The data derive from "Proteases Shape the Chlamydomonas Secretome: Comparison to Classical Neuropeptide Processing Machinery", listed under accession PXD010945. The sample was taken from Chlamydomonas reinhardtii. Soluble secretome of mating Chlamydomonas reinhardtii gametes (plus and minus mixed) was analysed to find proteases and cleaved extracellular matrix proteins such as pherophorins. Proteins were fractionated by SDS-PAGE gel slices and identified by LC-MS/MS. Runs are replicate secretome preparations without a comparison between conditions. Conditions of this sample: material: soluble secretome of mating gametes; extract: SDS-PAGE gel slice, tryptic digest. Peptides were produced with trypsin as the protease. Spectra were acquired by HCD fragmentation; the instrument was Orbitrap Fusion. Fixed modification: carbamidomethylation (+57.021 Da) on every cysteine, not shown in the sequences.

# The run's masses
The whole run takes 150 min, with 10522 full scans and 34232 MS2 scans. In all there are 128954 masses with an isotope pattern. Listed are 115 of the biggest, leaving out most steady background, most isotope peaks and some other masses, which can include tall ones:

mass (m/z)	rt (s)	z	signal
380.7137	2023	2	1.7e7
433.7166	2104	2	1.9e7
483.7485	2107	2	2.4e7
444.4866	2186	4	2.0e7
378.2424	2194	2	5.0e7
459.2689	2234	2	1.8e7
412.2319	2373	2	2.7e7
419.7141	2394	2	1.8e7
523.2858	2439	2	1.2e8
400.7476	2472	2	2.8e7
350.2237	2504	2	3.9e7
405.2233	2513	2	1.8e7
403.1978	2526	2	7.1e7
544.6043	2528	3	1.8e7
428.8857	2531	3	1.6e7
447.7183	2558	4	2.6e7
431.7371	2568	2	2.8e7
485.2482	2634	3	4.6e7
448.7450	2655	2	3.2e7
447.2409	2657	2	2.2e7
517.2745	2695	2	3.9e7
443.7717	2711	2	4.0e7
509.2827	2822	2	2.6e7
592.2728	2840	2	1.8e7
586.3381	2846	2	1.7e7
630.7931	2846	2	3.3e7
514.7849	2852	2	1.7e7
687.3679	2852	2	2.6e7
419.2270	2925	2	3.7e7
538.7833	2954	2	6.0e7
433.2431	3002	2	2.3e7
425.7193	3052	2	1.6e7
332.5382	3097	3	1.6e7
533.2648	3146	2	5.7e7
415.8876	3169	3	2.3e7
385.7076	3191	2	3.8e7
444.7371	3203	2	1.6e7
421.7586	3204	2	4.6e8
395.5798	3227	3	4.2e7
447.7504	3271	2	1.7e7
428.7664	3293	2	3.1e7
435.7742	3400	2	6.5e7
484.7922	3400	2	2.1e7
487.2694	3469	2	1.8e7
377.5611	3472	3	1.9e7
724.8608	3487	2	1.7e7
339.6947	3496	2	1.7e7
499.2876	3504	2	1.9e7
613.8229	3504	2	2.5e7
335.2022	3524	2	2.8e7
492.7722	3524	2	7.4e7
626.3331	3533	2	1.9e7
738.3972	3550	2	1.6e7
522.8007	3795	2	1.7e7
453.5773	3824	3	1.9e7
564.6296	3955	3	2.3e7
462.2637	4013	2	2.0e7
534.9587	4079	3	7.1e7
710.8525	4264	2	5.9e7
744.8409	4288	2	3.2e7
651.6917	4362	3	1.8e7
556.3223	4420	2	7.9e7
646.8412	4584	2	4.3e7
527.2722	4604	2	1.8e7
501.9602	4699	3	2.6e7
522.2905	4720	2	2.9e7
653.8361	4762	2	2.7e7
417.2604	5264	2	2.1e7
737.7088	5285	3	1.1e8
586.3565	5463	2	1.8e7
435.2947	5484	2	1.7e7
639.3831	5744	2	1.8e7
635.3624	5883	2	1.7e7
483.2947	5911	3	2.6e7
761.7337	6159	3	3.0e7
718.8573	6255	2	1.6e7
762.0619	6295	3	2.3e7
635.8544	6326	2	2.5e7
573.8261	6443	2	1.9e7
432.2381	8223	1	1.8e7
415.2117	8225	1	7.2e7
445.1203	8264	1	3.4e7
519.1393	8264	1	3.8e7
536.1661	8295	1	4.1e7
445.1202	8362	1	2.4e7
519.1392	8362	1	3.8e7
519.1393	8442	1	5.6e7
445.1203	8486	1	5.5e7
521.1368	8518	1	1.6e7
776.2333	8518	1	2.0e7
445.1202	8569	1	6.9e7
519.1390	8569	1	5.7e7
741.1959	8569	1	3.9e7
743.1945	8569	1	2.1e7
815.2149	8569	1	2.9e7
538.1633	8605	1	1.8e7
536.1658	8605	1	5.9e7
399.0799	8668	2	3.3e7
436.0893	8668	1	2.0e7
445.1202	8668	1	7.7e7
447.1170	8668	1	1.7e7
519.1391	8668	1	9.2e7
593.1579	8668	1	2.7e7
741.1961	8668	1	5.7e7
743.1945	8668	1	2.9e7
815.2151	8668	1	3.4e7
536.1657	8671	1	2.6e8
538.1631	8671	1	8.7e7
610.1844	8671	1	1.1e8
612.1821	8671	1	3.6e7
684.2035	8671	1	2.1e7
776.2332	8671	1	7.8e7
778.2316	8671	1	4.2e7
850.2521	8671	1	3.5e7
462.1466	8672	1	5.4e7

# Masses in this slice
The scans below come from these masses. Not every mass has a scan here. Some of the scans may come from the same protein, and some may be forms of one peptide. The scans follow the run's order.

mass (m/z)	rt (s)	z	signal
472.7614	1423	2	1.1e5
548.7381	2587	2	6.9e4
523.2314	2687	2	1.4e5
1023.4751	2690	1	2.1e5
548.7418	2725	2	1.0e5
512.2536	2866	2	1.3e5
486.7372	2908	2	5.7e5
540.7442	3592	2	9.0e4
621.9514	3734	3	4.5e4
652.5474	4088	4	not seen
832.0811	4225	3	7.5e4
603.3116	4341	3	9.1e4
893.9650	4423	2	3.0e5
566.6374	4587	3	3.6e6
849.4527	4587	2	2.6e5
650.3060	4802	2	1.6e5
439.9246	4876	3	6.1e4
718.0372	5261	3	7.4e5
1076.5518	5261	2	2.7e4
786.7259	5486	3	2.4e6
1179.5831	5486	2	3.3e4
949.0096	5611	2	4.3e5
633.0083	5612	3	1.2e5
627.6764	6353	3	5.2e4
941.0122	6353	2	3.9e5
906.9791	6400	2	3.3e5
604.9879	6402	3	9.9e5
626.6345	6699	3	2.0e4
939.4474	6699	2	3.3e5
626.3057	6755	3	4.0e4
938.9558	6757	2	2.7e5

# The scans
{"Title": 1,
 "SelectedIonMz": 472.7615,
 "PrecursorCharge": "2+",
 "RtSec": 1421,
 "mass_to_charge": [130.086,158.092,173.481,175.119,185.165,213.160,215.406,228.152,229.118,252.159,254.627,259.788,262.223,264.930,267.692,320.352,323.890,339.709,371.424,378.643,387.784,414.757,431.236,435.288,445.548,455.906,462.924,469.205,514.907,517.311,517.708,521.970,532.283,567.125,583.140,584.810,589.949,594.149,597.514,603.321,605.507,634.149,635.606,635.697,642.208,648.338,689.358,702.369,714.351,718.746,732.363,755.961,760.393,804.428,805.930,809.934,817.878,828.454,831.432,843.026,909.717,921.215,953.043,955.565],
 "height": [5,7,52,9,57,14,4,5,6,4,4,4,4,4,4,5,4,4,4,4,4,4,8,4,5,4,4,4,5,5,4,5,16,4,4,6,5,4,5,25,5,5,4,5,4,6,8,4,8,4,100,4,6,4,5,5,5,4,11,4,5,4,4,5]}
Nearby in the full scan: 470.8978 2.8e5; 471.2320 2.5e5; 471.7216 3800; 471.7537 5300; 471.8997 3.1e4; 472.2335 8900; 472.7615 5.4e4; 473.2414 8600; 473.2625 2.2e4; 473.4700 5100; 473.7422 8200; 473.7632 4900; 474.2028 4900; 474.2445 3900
Marked peaks: 158.09: y1-17, 175.12: y1, 185.17: a2, 213.16: b2, 229.12: VE internal, 431.24: y4, 532.28: y5, 603.32: y6, 714.35: y7-18, 732.36: y7, 831.43: y8
Candidate: LVEATNAAR
Estimated probability: 99%
From: Ubiquitin thioesterase OTU (CHLRE_09g409050v5, A0A2K3DFG9)

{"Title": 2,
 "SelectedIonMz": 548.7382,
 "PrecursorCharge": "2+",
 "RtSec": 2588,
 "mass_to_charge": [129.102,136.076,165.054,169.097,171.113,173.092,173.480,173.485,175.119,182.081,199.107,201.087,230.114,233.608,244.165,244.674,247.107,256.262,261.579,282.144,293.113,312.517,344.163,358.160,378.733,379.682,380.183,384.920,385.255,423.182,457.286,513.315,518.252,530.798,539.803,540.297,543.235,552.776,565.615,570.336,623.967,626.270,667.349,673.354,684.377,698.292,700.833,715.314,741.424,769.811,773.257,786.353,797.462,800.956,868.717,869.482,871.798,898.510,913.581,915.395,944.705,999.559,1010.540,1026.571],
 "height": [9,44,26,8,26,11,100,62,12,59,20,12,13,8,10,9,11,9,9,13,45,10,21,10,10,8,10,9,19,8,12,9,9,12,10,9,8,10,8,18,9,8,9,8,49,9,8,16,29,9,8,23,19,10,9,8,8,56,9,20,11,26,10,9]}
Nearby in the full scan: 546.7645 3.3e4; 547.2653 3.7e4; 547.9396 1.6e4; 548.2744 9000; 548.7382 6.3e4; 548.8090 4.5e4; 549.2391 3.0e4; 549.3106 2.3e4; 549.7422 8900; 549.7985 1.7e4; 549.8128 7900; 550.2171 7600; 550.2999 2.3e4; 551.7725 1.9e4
Marked peaks: 136.08: Y immonium, 173.09: b2, 182.08: y1, 230.11: b3, 293.11: y2-18, 358.16: b7^2+, 698.29: b7-17, 715.31: b7, 786.35: b8, 915.40: b9
Candidate: ATGHSNFAEY
Estimated probability: 99%
From: Ubiquitin thioesterase OTU (CHLRE_09g409050v5, A0A2K3DFG9)

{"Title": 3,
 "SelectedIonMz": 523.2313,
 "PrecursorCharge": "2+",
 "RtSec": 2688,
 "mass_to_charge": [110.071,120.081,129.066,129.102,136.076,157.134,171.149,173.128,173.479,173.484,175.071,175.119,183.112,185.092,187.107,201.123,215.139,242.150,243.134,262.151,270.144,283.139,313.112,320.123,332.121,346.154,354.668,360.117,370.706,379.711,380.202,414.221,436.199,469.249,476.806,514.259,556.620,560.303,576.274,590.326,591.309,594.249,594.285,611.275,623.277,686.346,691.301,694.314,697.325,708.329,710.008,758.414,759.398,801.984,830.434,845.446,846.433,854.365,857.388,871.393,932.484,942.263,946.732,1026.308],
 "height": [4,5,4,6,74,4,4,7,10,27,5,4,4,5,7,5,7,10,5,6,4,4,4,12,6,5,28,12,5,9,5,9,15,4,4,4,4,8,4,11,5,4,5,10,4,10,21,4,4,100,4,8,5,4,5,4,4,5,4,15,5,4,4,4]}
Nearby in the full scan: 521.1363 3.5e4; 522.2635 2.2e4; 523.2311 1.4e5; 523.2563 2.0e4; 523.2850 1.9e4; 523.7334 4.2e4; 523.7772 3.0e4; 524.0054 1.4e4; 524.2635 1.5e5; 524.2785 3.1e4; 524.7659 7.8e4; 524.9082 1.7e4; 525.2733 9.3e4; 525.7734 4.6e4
Marked peaks: none made
Candidate: none found

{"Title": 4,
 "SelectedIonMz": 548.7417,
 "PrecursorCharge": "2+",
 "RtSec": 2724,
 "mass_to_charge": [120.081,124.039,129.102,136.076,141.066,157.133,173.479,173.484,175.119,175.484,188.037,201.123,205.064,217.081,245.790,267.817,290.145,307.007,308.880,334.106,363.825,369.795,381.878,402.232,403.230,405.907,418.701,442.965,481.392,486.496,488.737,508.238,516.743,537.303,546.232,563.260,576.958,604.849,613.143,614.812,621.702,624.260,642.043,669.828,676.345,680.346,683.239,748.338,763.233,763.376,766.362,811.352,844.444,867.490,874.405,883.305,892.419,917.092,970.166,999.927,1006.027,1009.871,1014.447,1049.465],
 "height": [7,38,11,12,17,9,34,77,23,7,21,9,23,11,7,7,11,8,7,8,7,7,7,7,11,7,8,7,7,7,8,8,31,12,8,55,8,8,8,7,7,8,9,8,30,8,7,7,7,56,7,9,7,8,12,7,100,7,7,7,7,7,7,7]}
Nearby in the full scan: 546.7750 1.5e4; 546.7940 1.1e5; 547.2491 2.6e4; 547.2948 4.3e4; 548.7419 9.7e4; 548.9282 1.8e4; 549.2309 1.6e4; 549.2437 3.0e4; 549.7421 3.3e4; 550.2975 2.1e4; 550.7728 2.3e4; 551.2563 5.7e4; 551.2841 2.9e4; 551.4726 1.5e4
Marked peaks: 141.07: b2-64, 175.12: y1, 205.06: b2, 290.15: y2, 334.11: b3, 403.23: y3, 516.74: p-64^2+, 546.23: y4-17, 563.26: y4, 676.35: y5, 763.38: y6, 874.41: y7-18, 892.42: y7
Candidate: GM[Oxidation]ESICLDR
Estimated probability: 99%
From: argininosuccinate synthase (CHLRE_09g416050v5, A8J506)

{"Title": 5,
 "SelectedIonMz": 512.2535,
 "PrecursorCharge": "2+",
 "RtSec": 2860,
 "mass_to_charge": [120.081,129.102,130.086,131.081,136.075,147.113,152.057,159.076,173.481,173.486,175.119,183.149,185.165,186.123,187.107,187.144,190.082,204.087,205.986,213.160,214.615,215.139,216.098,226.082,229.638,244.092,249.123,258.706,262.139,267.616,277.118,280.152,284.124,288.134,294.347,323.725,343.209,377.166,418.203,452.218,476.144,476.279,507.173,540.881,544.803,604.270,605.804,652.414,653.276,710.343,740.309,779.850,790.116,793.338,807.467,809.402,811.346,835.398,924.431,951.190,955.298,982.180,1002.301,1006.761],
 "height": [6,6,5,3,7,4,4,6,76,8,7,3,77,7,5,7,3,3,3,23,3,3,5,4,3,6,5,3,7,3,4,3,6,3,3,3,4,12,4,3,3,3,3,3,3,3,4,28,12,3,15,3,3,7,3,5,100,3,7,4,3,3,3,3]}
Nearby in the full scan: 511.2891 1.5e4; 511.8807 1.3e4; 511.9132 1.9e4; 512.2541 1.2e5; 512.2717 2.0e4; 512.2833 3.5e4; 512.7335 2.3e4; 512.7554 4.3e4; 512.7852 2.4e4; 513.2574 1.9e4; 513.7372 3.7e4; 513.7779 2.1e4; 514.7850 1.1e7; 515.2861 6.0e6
Marked peaks: 120.08: F immonium, 129.10: y1-18, 130.09: y1-17, 131.08: AS-28 internal, 147.11: y1, 159.08: AS internal, 185.17: a2, 213.16: b2, 249.12: FE-28 internal, 262.14: y2, 277.12: FE internal, 377.17: y3, 507.17: FEDD internal, 653.28: y5, 740.31: y6, 793.34: y7-18, 811.35: y7, 924.43: y8
Candidate: VIASFEDDK
Estimated probability: 99%
From: argininosuccinate synthase (CHLRE_09g416050v5, A8J506)

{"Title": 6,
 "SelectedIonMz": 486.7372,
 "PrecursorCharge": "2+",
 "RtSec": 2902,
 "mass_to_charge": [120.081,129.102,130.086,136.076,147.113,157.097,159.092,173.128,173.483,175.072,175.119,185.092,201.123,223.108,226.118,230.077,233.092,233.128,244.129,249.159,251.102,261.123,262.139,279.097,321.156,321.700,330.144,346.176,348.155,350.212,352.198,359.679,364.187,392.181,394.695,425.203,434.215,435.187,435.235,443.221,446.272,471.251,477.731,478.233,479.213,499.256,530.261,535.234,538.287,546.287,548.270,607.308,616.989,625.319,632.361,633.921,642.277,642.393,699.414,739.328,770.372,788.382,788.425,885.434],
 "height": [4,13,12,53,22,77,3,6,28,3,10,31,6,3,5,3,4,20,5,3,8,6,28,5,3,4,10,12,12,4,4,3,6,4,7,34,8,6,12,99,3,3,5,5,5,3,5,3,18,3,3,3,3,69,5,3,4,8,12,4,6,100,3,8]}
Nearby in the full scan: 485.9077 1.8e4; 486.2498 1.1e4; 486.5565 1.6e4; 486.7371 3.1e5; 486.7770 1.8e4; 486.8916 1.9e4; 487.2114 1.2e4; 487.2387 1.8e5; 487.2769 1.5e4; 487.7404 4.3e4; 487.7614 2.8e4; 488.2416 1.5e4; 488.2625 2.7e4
Marked peaks: 129.10: y1-18, 130.09: y1-17, 136.08: Y immonium, 147.11: y1, 157.10: a2, 173.13: SL-28 internal, 185.09: b2, 201.12: SL internal, 223.11: YS-28 internal, 233.09: YS-18 internal, 233.13: PY-28 internal, 244.13: y2-18, 251.10: YS internal, 261.12: PY internal, 262.14: y2, 279.10: YD internal, 330.14: b3-18, 346.18: YSL-18 internal, 348.16: b3, 364.19: YSL internal, 392.18: LYD internal, 394.70: y6^2+, 425.20: y3, 434.22: y7-18^2+, 435.19: b4, 443.22: y7^2+, 477.73: p-18^2+, 478.23: p-18^2+ M+1, 479.21: SLYD internal, 530.26: b5-18, 538.29: y4, 548.27: b5, 607.31: y5-18, 625.32: y5, 739.33: PYSLYD internal, 770.37: y6-18, 788.38: y6, 885.43: y7
Candidate: SPYSLYDK
Estimated probability: 99%
From: argininosuccinate synthase (CHLRE_09g416050v5, A8J506)

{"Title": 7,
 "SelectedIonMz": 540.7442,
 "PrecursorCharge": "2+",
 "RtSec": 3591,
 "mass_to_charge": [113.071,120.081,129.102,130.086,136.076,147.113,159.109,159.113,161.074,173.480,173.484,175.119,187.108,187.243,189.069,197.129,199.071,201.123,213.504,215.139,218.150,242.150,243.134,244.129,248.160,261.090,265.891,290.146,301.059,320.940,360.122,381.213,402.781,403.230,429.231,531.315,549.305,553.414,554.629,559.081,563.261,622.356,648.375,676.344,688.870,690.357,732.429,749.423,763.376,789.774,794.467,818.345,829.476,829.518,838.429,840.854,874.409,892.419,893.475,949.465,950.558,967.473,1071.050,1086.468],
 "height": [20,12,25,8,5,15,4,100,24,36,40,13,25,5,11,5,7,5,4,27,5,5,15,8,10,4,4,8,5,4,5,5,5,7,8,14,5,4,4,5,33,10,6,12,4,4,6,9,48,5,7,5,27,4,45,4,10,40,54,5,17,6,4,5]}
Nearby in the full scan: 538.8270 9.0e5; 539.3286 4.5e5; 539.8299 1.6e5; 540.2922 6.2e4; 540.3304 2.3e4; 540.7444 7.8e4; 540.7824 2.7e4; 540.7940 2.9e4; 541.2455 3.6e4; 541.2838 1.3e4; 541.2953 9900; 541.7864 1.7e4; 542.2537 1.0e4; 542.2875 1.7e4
Relative to scan 4, this peptide measures about 16.00 Da lighter. Recurring here: that scan's y1, y2, y3, y4, y5, y6 and y7. Moved by the same mass: scan 4's b2 to 189.07.
Marked peaks: 161.07: a2, 175.12: y1, 189.07: b2, 290.15: y2, 403.23: y3, 563.26: y4, 676.34: y5, 763.38: y6, 874.41: y7-18, 892.42: y7
Candidate: GMESICLDR
Estimated probability: 99%
From: argininosuccinate synthase (CHLRE_09g416050v5, A8J506)

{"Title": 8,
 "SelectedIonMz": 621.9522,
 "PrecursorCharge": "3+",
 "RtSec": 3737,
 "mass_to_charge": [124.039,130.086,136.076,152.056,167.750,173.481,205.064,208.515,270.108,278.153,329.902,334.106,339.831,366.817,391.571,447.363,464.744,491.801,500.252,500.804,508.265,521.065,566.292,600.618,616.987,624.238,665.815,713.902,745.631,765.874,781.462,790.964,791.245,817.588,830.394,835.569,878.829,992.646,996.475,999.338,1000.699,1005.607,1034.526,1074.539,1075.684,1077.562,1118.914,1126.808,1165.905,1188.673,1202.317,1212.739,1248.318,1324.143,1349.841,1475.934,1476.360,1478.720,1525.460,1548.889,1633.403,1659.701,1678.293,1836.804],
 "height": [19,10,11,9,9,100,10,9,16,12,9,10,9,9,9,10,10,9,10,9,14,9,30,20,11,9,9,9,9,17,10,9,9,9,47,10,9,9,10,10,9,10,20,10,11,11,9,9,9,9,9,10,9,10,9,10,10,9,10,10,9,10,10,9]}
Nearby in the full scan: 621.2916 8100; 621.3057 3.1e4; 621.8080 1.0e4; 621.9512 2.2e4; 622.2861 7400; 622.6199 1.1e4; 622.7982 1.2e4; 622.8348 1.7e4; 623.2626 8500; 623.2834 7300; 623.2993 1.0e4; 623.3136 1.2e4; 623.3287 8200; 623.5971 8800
Marked peaks: 130.09: y1-17, 205.06: b2, 270.11: b3-64, 278.15: y2, 334.11: b3, 600.62: p-64^3+, 665.82: y10^2+, 765.87: y12^2+, 830.39: y13^2+
Candidate: GM[Oxidation]ESICLDREELHMK
Estimated probability: 70%
From: argininosuccinate synthase (CHLRE_09g416050v5, A8J506), if the peptide is right

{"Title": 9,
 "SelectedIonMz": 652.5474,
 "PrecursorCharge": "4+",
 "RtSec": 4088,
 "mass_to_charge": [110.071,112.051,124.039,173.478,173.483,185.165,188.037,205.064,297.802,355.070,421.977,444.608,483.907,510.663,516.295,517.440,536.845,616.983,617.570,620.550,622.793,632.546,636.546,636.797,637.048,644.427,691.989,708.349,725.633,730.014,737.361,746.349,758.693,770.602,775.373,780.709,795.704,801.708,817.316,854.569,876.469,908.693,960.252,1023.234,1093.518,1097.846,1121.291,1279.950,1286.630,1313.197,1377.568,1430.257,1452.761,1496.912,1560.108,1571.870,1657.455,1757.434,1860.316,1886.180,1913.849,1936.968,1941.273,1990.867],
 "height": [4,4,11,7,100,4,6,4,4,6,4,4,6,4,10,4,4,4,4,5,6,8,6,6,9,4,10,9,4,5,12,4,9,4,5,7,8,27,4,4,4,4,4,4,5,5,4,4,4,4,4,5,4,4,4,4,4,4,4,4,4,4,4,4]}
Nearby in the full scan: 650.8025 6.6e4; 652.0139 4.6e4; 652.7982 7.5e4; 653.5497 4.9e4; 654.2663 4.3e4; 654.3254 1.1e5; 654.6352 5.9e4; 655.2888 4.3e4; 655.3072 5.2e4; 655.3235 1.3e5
Marked peaks: 110.07: H immonium, 205.06: b2, 516.30: y4, 636.55: p-64^4+, 636.80: p-64^4+ M+1, 637.05: p-64^4+ M+2, 691.99: y16^3+, 746.35: y6, 758.69: y18^3+, 801.71: y19^3+
Candidate: GM[Oxidation]ESICLDREELHM[Oxidation]KDDLMPR
Estimated probability: 25%
From: argininosuccinate synthase (CHLRE_09g416050v5, A8J506), if the peptide is right

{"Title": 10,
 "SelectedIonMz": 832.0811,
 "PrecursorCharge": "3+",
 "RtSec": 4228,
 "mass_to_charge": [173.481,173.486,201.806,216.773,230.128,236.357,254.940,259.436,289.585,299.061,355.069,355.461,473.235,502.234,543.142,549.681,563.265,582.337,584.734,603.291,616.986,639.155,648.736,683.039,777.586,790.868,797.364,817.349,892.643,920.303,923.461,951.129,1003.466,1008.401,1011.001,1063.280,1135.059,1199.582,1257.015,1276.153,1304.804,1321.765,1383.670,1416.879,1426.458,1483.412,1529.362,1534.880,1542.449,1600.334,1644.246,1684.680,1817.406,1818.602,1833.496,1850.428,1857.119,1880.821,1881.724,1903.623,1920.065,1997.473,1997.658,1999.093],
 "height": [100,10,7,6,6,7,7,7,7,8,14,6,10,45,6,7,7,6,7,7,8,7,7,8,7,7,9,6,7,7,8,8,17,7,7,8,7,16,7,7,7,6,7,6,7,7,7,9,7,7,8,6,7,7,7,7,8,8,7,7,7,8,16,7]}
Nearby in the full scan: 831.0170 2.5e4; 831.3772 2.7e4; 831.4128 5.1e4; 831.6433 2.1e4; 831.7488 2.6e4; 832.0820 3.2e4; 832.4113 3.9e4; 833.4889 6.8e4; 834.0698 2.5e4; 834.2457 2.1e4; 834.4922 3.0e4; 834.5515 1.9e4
Marked peaks: 473.24: b5, 502.23: y10^2+, 603.29: y5-17, 923.46: b11, 1003.47: y10, 1199.58: y12
Candidate: SVTNAPAGGPAPSSVPVPGGDGSCVVR via the M+2 peak
Estimated probability: 60%
From: Ubiquitin thioesterase OTU (CHLRE_09g409050v5, A0A2K3DFG9), if the peptide is right

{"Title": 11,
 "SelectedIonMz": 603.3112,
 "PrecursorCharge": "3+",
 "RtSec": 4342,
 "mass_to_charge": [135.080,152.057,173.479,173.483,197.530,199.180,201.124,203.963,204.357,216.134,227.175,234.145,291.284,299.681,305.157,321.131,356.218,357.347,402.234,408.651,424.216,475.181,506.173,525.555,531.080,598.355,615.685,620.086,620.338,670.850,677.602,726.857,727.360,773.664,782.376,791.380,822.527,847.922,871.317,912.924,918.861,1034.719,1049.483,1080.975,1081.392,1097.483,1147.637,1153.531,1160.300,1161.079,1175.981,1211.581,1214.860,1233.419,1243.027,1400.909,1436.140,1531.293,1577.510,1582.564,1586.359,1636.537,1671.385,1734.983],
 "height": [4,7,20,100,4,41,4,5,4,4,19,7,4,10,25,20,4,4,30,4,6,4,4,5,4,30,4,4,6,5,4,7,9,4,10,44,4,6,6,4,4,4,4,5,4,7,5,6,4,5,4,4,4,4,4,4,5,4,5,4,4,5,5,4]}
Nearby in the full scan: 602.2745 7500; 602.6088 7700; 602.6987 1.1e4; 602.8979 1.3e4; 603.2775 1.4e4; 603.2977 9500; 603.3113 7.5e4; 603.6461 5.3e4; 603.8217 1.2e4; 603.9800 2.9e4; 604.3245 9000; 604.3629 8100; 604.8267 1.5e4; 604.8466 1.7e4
Marked peaks: 199.18: a2, 216.13: y2-18, 227.18: b2, 234.15: y2, 299.68: y6^2+, 356.22: b3, 402.23: y4, 598.36: y6, 726.86: y13^2+, 727.36: y13^2+ M+1, 782.38: y14-18^2+, 791.38: y14^2+, 847.92: y15^2+, 1097.48: b9
Candidate: LIEYAEQNNIPVPASK + a sodium ion in place of a proton (+21.982 Da) (site open)
Estimated probability: 40%
From: argininosuccinate synthase (CHLRE_09g416050v5, A8J506), if the peptide is right

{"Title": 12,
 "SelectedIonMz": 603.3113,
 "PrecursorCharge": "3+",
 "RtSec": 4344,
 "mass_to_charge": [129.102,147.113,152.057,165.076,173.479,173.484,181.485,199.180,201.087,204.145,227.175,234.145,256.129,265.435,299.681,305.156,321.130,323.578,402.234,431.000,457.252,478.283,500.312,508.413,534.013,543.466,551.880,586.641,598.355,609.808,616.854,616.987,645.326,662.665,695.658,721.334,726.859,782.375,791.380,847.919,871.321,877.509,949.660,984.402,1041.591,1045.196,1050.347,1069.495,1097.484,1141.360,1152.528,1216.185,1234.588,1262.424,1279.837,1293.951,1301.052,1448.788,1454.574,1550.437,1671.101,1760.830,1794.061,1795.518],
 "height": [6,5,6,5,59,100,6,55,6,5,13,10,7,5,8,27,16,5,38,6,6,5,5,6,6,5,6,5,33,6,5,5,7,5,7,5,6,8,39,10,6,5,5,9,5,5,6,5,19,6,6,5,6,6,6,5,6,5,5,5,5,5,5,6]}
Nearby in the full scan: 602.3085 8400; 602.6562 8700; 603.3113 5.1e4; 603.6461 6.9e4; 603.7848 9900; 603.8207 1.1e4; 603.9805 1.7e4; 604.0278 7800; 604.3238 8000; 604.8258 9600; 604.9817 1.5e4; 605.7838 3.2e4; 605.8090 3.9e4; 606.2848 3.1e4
Marked peaks: 129.10: y1-18, 147.11: y1, 199.18: a2, 227.18: b2, 234.15: y2, 256.13: PAS internal, 299.68: y6^2+, 402.23: y4, 598.36: y6, 609.81: y11^2+, 645.33: y12^2+, 726.86: y13^2+, 782.38: y14-18^2+, 791.38: y14^2+, 847.92: y15^2+, 1069.50: a9, 1097.48: b9
Candidate: LIEYAEQNNIPVPASK plus a sodium ion in place of a proton (+21.982 Da), site not determined
Estimated probability: 90%
From: argininosuccinate synthase (CHLRE_09g416050v5, A8J506)

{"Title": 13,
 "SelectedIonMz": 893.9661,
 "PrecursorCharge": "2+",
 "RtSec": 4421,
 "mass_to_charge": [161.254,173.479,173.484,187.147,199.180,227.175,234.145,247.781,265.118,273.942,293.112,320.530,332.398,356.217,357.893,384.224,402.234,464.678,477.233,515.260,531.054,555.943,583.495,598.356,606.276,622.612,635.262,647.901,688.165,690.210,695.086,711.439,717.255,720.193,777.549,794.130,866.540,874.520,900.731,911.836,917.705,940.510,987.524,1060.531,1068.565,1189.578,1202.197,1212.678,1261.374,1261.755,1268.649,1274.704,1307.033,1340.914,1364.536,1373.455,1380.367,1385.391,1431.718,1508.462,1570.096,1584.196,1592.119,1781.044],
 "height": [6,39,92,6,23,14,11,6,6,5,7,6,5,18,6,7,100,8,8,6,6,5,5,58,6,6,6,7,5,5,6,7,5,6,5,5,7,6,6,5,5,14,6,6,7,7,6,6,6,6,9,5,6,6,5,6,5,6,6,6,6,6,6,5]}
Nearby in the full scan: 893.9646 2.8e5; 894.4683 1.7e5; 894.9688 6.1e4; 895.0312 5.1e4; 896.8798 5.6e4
Relative to scan 12, the neutral mass is about 20.99 Da lighter. The peaks in common include scan 12's b2, y2, y4 and y6.
Marked peaks: 199.18: a2, 227.18: b2, 234.15: y2, 265.12: EY-28 internal, 293.11: EY internal, 356.22: b3, 384.22: y4-18, 402.23: y4, 477.23: IEYA internal, 598.36: y6, 711.44: y7, 940.51: y9, 1068.57: y10, 1189.58: b10, 1268.65: y12, 1431.72: y13
Candidate: LIEYAEQN[Deamidated]NIPVPASK
Estimated probability: 50%
Other contenders: LIEYAEQNN[Deamidated]IPVPASK (45%)
Too few site-determining ions to place the modification firmly.
From: argininosuccinate synthase (CHLRE_09g416050v5, A8J506)

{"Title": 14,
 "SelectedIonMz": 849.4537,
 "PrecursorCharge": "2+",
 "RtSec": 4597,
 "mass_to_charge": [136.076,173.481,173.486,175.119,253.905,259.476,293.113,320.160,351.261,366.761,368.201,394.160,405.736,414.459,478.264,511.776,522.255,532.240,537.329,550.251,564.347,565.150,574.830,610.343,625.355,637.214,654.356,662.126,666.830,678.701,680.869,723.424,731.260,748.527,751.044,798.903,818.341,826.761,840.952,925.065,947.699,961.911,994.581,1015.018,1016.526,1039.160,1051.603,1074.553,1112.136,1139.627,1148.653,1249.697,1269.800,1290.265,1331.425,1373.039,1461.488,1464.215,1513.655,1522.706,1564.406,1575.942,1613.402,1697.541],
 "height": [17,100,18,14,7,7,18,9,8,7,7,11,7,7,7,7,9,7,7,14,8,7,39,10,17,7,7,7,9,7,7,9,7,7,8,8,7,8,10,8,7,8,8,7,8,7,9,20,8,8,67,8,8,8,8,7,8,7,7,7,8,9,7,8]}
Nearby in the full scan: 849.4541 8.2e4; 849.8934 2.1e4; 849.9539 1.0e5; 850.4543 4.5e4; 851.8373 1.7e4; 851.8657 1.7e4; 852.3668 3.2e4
Marked peaks: 136.08: Y immonium, 175.12: y1, 320.16: b3, 394.16: YET internal, 522.26: a5, 532.24: b5-18, 550.25: b5, 574.83: y11^2+, 610.34: y5, 625.36: y12^2+, 680.87: y13-18^2+, 723.42: y6, 994.58: y9, 1051.60: y10, 1148.65: y11, 1249.70: y12
Candidate: GVYETPGGTILQVAHR
Estimated probability: 99%
From: argininosuccinate synthase (CHLRE_09g416050v5, A8J506)

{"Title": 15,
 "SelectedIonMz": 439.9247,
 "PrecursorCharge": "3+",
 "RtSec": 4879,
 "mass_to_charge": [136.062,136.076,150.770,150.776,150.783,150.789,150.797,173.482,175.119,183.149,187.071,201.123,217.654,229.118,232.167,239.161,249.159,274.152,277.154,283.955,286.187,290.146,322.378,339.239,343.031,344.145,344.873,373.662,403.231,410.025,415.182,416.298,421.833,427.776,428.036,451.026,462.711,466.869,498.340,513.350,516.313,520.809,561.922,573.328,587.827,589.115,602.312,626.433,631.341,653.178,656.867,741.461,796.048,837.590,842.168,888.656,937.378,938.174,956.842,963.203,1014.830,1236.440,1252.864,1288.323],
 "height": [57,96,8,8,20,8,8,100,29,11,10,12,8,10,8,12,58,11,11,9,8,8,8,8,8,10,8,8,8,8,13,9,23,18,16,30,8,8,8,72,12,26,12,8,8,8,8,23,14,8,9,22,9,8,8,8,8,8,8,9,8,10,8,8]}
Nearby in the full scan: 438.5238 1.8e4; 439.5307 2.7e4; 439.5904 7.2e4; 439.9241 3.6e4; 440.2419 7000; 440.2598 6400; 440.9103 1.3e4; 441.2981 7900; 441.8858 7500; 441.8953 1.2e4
Marked peaks: none made
Candidate: none found

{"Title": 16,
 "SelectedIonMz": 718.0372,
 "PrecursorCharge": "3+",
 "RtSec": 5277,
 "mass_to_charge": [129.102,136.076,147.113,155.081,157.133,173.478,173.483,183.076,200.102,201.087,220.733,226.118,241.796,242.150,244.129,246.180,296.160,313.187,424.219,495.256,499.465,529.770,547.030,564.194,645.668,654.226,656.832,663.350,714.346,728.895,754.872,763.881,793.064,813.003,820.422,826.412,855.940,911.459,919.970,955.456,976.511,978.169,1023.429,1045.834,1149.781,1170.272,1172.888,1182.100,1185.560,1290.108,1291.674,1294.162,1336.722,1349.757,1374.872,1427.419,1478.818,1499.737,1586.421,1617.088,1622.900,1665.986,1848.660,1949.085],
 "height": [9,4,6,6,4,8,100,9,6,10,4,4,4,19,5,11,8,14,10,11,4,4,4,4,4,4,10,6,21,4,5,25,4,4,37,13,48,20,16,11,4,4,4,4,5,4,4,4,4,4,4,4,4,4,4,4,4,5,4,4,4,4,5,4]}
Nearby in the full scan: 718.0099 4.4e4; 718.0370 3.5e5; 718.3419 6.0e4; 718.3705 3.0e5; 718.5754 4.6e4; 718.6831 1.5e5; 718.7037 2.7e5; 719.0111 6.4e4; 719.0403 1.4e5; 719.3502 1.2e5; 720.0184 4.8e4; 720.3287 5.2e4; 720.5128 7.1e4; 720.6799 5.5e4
Marked peaks: 129.10: y1-18, 136.08: Y immonium, 147.11: y1, 183.08: b2-18, 200.10: QA internal, 201.09: b2, 242.15: LQ internal, 244.13: DK internal, 246.18: y2, 296.16: b3-18, 313.19: ALQ internal, 424.22: b4-18, 495.26: b5-18, 656.83: y11^2+, 663.35: y6, 714.35: y12^2+, 754.87: y13-18^2+, 763.88: y13^2+, 820.42: y14^2+, 826.41: y7, 855.94: y15^2+, 911.46: y16-17^2+, 919.97: y16^2+, 955.46: y8, 976.51: y17^2+
Candidate: EALQALVDKTQEYCTGVVK
Estimated probability: 99%
From: argininosuccinate synthase (CHLRE_09g416050v5, A8J506)

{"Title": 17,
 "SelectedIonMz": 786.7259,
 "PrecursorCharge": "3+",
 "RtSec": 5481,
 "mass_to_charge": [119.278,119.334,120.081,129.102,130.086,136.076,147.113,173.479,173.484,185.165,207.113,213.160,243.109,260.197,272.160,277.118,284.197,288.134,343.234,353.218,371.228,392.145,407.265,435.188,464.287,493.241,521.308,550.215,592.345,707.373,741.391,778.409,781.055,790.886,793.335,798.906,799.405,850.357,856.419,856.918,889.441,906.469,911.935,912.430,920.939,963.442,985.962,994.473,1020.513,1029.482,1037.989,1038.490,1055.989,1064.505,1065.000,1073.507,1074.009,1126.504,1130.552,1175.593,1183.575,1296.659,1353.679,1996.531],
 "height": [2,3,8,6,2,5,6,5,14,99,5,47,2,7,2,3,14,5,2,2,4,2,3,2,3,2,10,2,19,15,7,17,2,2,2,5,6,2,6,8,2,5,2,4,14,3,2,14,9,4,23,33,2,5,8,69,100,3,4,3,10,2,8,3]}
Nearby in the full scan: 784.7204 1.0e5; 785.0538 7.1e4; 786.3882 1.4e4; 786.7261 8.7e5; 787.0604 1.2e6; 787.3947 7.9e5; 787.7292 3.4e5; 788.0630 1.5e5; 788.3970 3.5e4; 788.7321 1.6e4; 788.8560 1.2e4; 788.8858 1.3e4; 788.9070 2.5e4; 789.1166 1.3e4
Marked peaks: 120.08: F immonium, 129.10: y1-18, 130.09: y1-17, 136.08: Y immonium, 147.11: y1, 185.17: a2, 213.16: b2, 243.11: NQ internal, 260.20: y2, 272.16: IAS internal, 277.12: FE internal, 284.20: b3, 343.23: a4, 353.22: b4-18, 371.23: b4, 392.15: FED internal, 407.27: y3, 435.19: ASFE internal, 464.29: y4, 521.31: y5, 592.35: y6, 707.37: y7, 741.39: y14^2+, 778.41: y8, 781.06: p-17^3+, 790.89: b14^2+, 798.91: y15^2+, 799.41: y15^2+ M+1, 856.42: y16^2+, 856.92: y16^2+ M+1, 889.44: y9-17, 906.47: y9, 911.94: y17-18^2+, 912.43: y17-17^2+, 920.94: y17^2+, 985.96: y18-17^2+, 994.47: y18^2+, 1020.51: y10, 1029.48: y19-17^2+, 1037.99: y19^2+, 1038.49: y19^2+ M+1, 1064.51: y20-18^2+, 1065.00: y20-17^2+, 1073.51: y20^2+, 1074.01: y20^2+ M+1, 1175.59: b11, 1183.58: y11, 1296.66: y12, 1353.68: y13
Candidate: VIASFEDDKGLYNQADAGGFIK
Estimated probability: 99%
From: argininosuccinate synthase (CHLRE_09g416050v5, A8J506)

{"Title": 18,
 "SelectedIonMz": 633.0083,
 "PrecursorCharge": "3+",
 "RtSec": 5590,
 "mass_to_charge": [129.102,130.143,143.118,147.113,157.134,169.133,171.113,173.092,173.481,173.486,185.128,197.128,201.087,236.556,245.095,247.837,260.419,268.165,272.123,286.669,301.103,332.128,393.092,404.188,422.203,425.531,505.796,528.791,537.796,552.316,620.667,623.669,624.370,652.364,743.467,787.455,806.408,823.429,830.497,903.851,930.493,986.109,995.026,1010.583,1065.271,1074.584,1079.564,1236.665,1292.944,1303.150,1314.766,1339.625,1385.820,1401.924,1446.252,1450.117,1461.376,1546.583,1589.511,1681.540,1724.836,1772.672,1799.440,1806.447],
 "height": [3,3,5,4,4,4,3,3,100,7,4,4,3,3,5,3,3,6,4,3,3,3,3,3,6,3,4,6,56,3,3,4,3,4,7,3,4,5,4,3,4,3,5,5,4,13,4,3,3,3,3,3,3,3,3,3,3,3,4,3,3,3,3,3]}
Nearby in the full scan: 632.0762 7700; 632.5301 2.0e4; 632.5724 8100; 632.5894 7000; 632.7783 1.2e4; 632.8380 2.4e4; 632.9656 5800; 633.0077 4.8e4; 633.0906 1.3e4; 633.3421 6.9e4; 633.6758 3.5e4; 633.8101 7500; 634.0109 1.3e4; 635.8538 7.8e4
Marked peaks: 129.10: y1-18, 147.11: y1, 268.17: PVA internal, 272.12: DGV internal, 332.13: PM[Oxidation]S internal, 422.20: b5-17, 505.80: y10-64^2+, 528.79: y10-18^2+, 537.80: y10^2+, 552.32: b6, 743.47: y7, 806.41: b9-17, 823.43: b9, 830.50: y8, 1010.58: y10-64, 1074.58: y10
Candidate: GNPVAIDGVPM[Oxidation]SPATILTK
Estimated probability: 90%
From: argininosuccinate synthase (CHLRE_09g416050v5, A8J506)

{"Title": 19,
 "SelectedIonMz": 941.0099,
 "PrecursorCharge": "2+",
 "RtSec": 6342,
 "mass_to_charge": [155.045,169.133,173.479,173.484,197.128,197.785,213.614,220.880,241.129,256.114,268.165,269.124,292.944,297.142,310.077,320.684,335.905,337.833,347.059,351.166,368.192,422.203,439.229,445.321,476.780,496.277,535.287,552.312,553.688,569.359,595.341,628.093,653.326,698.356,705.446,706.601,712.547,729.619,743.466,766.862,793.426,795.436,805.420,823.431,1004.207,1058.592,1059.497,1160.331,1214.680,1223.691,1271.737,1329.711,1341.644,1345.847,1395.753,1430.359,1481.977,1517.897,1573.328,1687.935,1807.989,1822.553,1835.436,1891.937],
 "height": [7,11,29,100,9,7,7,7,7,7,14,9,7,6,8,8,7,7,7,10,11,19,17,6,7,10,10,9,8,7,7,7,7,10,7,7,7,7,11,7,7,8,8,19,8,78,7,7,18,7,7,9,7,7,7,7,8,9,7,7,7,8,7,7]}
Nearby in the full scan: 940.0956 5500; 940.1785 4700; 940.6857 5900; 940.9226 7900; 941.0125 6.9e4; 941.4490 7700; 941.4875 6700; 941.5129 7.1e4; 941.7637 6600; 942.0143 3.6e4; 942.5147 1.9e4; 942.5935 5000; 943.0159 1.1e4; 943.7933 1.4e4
Against scan 18, this peptide measures about 16.00 Da lighter. Recurring here: that scan's b6, b9 and y7. Shifted by that mass: that scan's y10 to 1058.59.
Marked peaks: 155.05: b2-17, 241.13: a3, 268.17: PVA internal, 269.12: b3, 351.17: b4-17, 368.19: b4, 422.20: b5-17, 439.23: b5, 496.28: PVAID internal, 535.29: b6-17, 552.31: b6, 743.47: y7, 795.44: a9, 805.42: b9-18, 823.43: b9, 1058.59: y10, 1214.68: y12, 1329.71: y13
Candidate: GNPVAIDGVPMSPATILTK
Estimated probability: 90%
From: argininosuccinate synthase (CHLRE_09g416050v5, A8J506)

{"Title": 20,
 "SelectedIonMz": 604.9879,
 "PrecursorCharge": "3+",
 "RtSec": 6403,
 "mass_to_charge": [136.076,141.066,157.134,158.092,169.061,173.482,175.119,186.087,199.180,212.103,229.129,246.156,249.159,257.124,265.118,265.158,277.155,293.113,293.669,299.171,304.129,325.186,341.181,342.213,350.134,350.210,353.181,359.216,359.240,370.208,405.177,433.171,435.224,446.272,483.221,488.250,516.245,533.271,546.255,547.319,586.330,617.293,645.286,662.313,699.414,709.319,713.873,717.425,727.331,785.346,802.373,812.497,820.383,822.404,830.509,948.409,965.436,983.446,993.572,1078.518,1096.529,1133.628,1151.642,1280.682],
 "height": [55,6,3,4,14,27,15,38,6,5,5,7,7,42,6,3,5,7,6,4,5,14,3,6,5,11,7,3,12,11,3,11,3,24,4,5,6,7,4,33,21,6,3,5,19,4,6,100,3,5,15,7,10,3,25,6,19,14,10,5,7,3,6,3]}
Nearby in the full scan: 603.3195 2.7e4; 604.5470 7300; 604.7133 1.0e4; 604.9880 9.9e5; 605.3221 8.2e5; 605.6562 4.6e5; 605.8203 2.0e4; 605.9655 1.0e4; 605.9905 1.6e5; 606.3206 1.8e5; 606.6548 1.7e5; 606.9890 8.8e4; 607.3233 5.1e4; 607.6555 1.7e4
Marked peaks: 136.08: Y immonium, 158.09: a2, 169.06: b2-17, 175.12: y1, 186.09: b2, 229.13: a3, 246.16: y2, 249.16: LY-28 internal, 257.12: b3, 265.12: TY internal, 265.16: y5-18^2+, 277.16: LY internal, 293.11: YE internal, 293.67: y6-18^2+, 299.17: NAL internal, 342.21: y3-17, 350.13: YEG internal, 350.21: y7-18^2+, 353.18: b4-17, 359.22: y7^2+, 359.24: y3, 370.21: b4, 435.22: GTYL internal, 446.27: y4, 516.25: b5-17, 533.27: b5, 547.32: y5, 586.33: y6-18, 645.29: b6-17, 662.31: b6, 699.41: y7-18, 717.43: y7, 802.37: b8-18, 812.50: y8-18, 820.38: b8, 830.51: y8, 965.44: b9-18, 983.45: b9, 993.57: y9, 1078.52: b10-18, 1096.53: b10, 1133.63: y11-18, 1151.64: y11, 1280.68: y12
Candidate: ANALYEGTYLLGTSIAR
Estimated probability: 99%
From: argininosuccinate synthase (CHLRE_09g416050v5, A8J506)

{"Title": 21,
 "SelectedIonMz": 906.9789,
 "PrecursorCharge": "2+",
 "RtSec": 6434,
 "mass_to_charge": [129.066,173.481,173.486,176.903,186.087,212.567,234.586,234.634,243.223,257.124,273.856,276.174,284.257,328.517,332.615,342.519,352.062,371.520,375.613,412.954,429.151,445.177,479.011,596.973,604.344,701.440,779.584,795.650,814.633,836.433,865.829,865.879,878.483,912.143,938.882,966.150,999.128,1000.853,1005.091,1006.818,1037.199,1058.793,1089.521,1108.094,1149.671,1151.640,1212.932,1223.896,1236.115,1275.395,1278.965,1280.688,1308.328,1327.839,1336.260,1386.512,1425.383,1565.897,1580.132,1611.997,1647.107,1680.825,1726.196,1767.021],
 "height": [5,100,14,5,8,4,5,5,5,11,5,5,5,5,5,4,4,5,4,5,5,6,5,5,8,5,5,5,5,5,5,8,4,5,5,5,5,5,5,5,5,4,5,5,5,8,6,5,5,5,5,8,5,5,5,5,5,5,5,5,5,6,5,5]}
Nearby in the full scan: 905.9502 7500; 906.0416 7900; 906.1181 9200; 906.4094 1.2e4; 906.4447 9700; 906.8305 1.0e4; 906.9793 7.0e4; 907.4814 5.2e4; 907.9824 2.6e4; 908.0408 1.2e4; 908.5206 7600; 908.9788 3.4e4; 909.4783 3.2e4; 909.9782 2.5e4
The same neutral mass as scan 20, in a different charge state. Recurring here: that scan's b2, b3, y11 and y12.
Marked peaks: 186.09: b2, 257.12: b3, 604.34: y6, 1151.64: y11, 1280.69: y12
Candidate: ANALYEGTYLLGTSIAR
Estimated probability: 70%
From: argininosuccinate synthase (CHLRE_09g416050v5, A8J506), if the peptide is right

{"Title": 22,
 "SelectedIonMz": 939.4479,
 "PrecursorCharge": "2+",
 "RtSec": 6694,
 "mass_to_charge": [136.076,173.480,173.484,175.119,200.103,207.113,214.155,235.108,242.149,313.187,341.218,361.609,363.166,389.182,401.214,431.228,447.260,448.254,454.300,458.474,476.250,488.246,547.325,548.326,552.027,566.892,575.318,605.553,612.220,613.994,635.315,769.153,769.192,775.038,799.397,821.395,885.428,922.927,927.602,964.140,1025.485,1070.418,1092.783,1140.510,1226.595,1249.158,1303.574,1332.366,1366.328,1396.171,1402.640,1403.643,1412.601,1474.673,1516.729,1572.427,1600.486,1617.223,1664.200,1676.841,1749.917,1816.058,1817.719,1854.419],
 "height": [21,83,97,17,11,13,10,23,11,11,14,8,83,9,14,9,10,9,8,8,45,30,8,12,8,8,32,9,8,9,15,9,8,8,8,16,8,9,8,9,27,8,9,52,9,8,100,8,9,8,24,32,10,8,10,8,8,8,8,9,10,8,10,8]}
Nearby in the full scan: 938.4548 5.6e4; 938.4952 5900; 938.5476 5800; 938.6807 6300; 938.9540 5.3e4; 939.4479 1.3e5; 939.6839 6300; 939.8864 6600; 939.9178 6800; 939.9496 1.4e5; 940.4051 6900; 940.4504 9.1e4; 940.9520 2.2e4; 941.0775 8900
Marked peaks: 136.08: Y immonium, 175.12: y1, 200.10: AQ internal, 207.11: a2, 214.16: QL-28 internal, 235.11: b2, 242.15: QL internal, 313.19: AQL internal, 341.22: QLV internal, 363.17: b3, 401.21: y3, 448.25: a4, 476.25: b4, 488.25: y4, 547.33: a5, 575.32: b5, 635.32: y5, 821.40: y6, 1025.49: y8, 1140.51: y9, 1303.57: y10, 1402.64: y11, 1403.64: y11 M+1
Candidate: YAQLVYN[Deamidated]GFWFSPER
Estimated probability: 99%
From: argininosuccinate synthase (CHLRE_09g416050v5, A8J506)

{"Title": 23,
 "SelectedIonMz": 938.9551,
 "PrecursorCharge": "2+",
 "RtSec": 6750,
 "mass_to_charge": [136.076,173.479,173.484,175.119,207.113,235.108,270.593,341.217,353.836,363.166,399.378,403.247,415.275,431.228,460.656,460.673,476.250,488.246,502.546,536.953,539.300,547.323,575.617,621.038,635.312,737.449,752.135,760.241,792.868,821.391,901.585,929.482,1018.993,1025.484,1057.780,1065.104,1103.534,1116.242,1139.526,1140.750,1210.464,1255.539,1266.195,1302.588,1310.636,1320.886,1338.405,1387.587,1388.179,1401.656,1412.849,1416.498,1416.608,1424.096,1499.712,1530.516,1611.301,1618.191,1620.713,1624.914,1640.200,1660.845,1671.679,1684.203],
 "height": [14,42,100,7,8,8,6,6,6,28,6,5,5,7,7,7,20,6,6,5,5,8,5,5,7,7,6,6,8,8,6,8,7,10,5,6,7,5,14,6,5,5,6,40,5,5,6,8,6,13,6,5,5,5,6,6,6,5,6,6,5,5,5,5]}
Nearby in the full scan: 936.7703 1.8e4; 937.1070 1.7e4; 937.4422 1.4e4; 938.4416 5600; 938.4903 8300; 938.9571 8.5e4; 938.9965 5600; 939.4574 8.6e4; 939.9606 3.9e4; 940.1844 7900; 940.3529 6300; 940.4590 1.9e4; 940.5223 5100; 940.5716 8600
Relative to scan 22, this peptide measures about 0.99 Da lighter. Shared peaks include scan 22's b2, b3, b4, y1, y4, y5, y6 and y8. Moved by the same mass: scan 22's y9 to 1139.53, y10 to 1302.59, y11 to 1401.66.
Marked peaks: 136.08: Y immonium, 175.12: y1, 207.11: a2, 235.11: b2, 341.22: QLV internal, 363.17: b3, 476.25: b4, 488.25: y4, 635.31: y5, 821.39: y6, 1025.48: y8, 1139.53: y9, 1302.59: y10, 1401.66: y11
Candidate: YAQLVYNGFWFSPER
Estimated probability: 99%
From: argininosuccinate synthase (CHLRE_09g416050v5, A8J506)

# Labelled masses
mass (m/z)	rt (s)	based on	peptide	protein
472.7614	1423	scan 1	LVEATNAAR	Ubiquitin thioesterase OTU (A0A2K3DFG9)
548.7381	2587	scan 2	ATGHSNFAEY	Ubiquitin thioesterase OTU (A0A2K3DFG9)
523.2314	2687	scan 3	not assigned	-
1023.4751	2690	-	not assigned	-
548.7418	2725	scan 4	GM[Oxidation]ESICLDR	argininosuccinate synthase (A8J506)
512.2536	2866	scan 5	VIASFEDDK	argininosuccinate synthase (A8J506)
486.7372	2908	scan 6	SPYSLYDK	argininosuccinate synthase (A8J506)
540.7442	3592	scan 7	GMESICLDR	argininosuccinate synthase (A8J506)
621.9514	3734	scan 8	GM[Oxidation]ESICLDREELHMK (uncertain)	argininosuccinate synthase (A8J506), if the peptide is right
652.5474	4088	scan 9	GM[Oxidation]ESICLDREELHM[Oxidation]KDDLMPR (only a guess)	argininosuccinate synthase (A8J506), if the peptide is right
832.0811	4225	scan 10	SVTNAPAGGPAPSSVPVPGGDGSCVVR via the M+2 peak (uncertain)	Ubiquitin thioesterase OTU (A0A2K3DFG9), if the peptide is right
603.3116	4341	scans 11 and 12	LIEYAEQNNIPVPASK with a sodium ion in place of a proton (+21.982 Da); the site is not settled	argininosuccinate synthase (A8J506)
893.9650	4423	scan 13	LIEYAEQN[Deamidated]NIPVPASK (site uncertain)	argininosuccinate synthase (A8J506)
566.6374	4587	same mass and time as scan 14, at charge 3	GVYETPGGTILQVAHR	argininosuccinate synthase (A8J506)
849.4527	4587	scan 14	GVYETPGGTILQVAHR	argininosuccinate synthase (A8J506)
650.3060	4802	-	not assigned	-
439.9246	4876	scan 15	not assigned	-
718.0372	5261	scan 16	EALQALVDKTQEYCTGVVK	argininosuccinate synthase (A8J506)
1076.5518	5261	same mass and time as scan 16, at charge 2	EALQALVDKTQEYCTGVVK	argininosuccinate synthase (A8J506)
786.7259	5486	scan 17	VIASFEDDKGLYNQADAGGFIK	argininosuccinate synthase (A8J506)
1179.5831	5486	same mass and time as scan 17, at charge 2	VIASFEDDKGLYNQADAGGFIK	argininosuccinate synthase (A8J506)
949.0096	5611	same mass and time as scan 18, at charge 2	GNPVAIDGVPM[Oxidation]SPATILTK	argininosuccinate synthase (A8J506)
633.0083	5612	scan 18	GNPVAIDGVPM[Oxidation]SPATILTK	argininosuccinate synthase (A8J506)
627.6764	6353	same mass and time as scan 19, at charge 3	GNPVAIDGVPMSPATILTK	argininosuccinate synthase (A8J506)
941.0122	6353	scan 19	GNPVAIDGVPMSPATILTK	argininosuccinate synthase (A8J506)
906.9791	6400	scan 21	ANALYEGTYLLGTSIAR (uncertain)	argininosuccinate synthase (A8J506), if the peptide is right
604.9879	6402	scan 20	ANALYEGTYLLGTSIAR	argininosuccinate synthase (A8J506)
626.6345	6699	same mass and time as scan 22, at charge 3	YAQLVYN[Deamidated]GFWFSPER	argininosuccinate synthase (A8J506)
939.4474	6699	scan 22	YAQLVYN[Deamidated]GFWFSPER	argininosuccinate synthase (A8J506)
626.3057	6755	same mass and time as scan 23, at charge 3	YAQLVYNGFWFSPER	argininosuccinate synthase (A8J506)
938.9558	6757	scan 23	YAQLVYNGFWFSPER	argininosuccinate synthase (A8J506)

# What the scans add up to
- Scans 1 and 2: 2 peptides of Ubiquitin thioesterase OTU (CHLRE_09g409050v5, A0A2K3DFG9). These scans cover residues 363-371 and 402-411 of its 411 residues. Scan 10 may belong here too.
- Scans 4, 5, 6, 7, 12, 13, 14, 16, 17, 18, 19, 20, 22 and 23: 10 peptides of argininosuccinate synthase (CHLRE_09g416050v5, A8J506). These scans cover residues 116-132, 193-208, 265-283, 310-334, 347-380 and 395-424 of its 441 residues. Scans 8, 9, 11 and 21 may belong here too.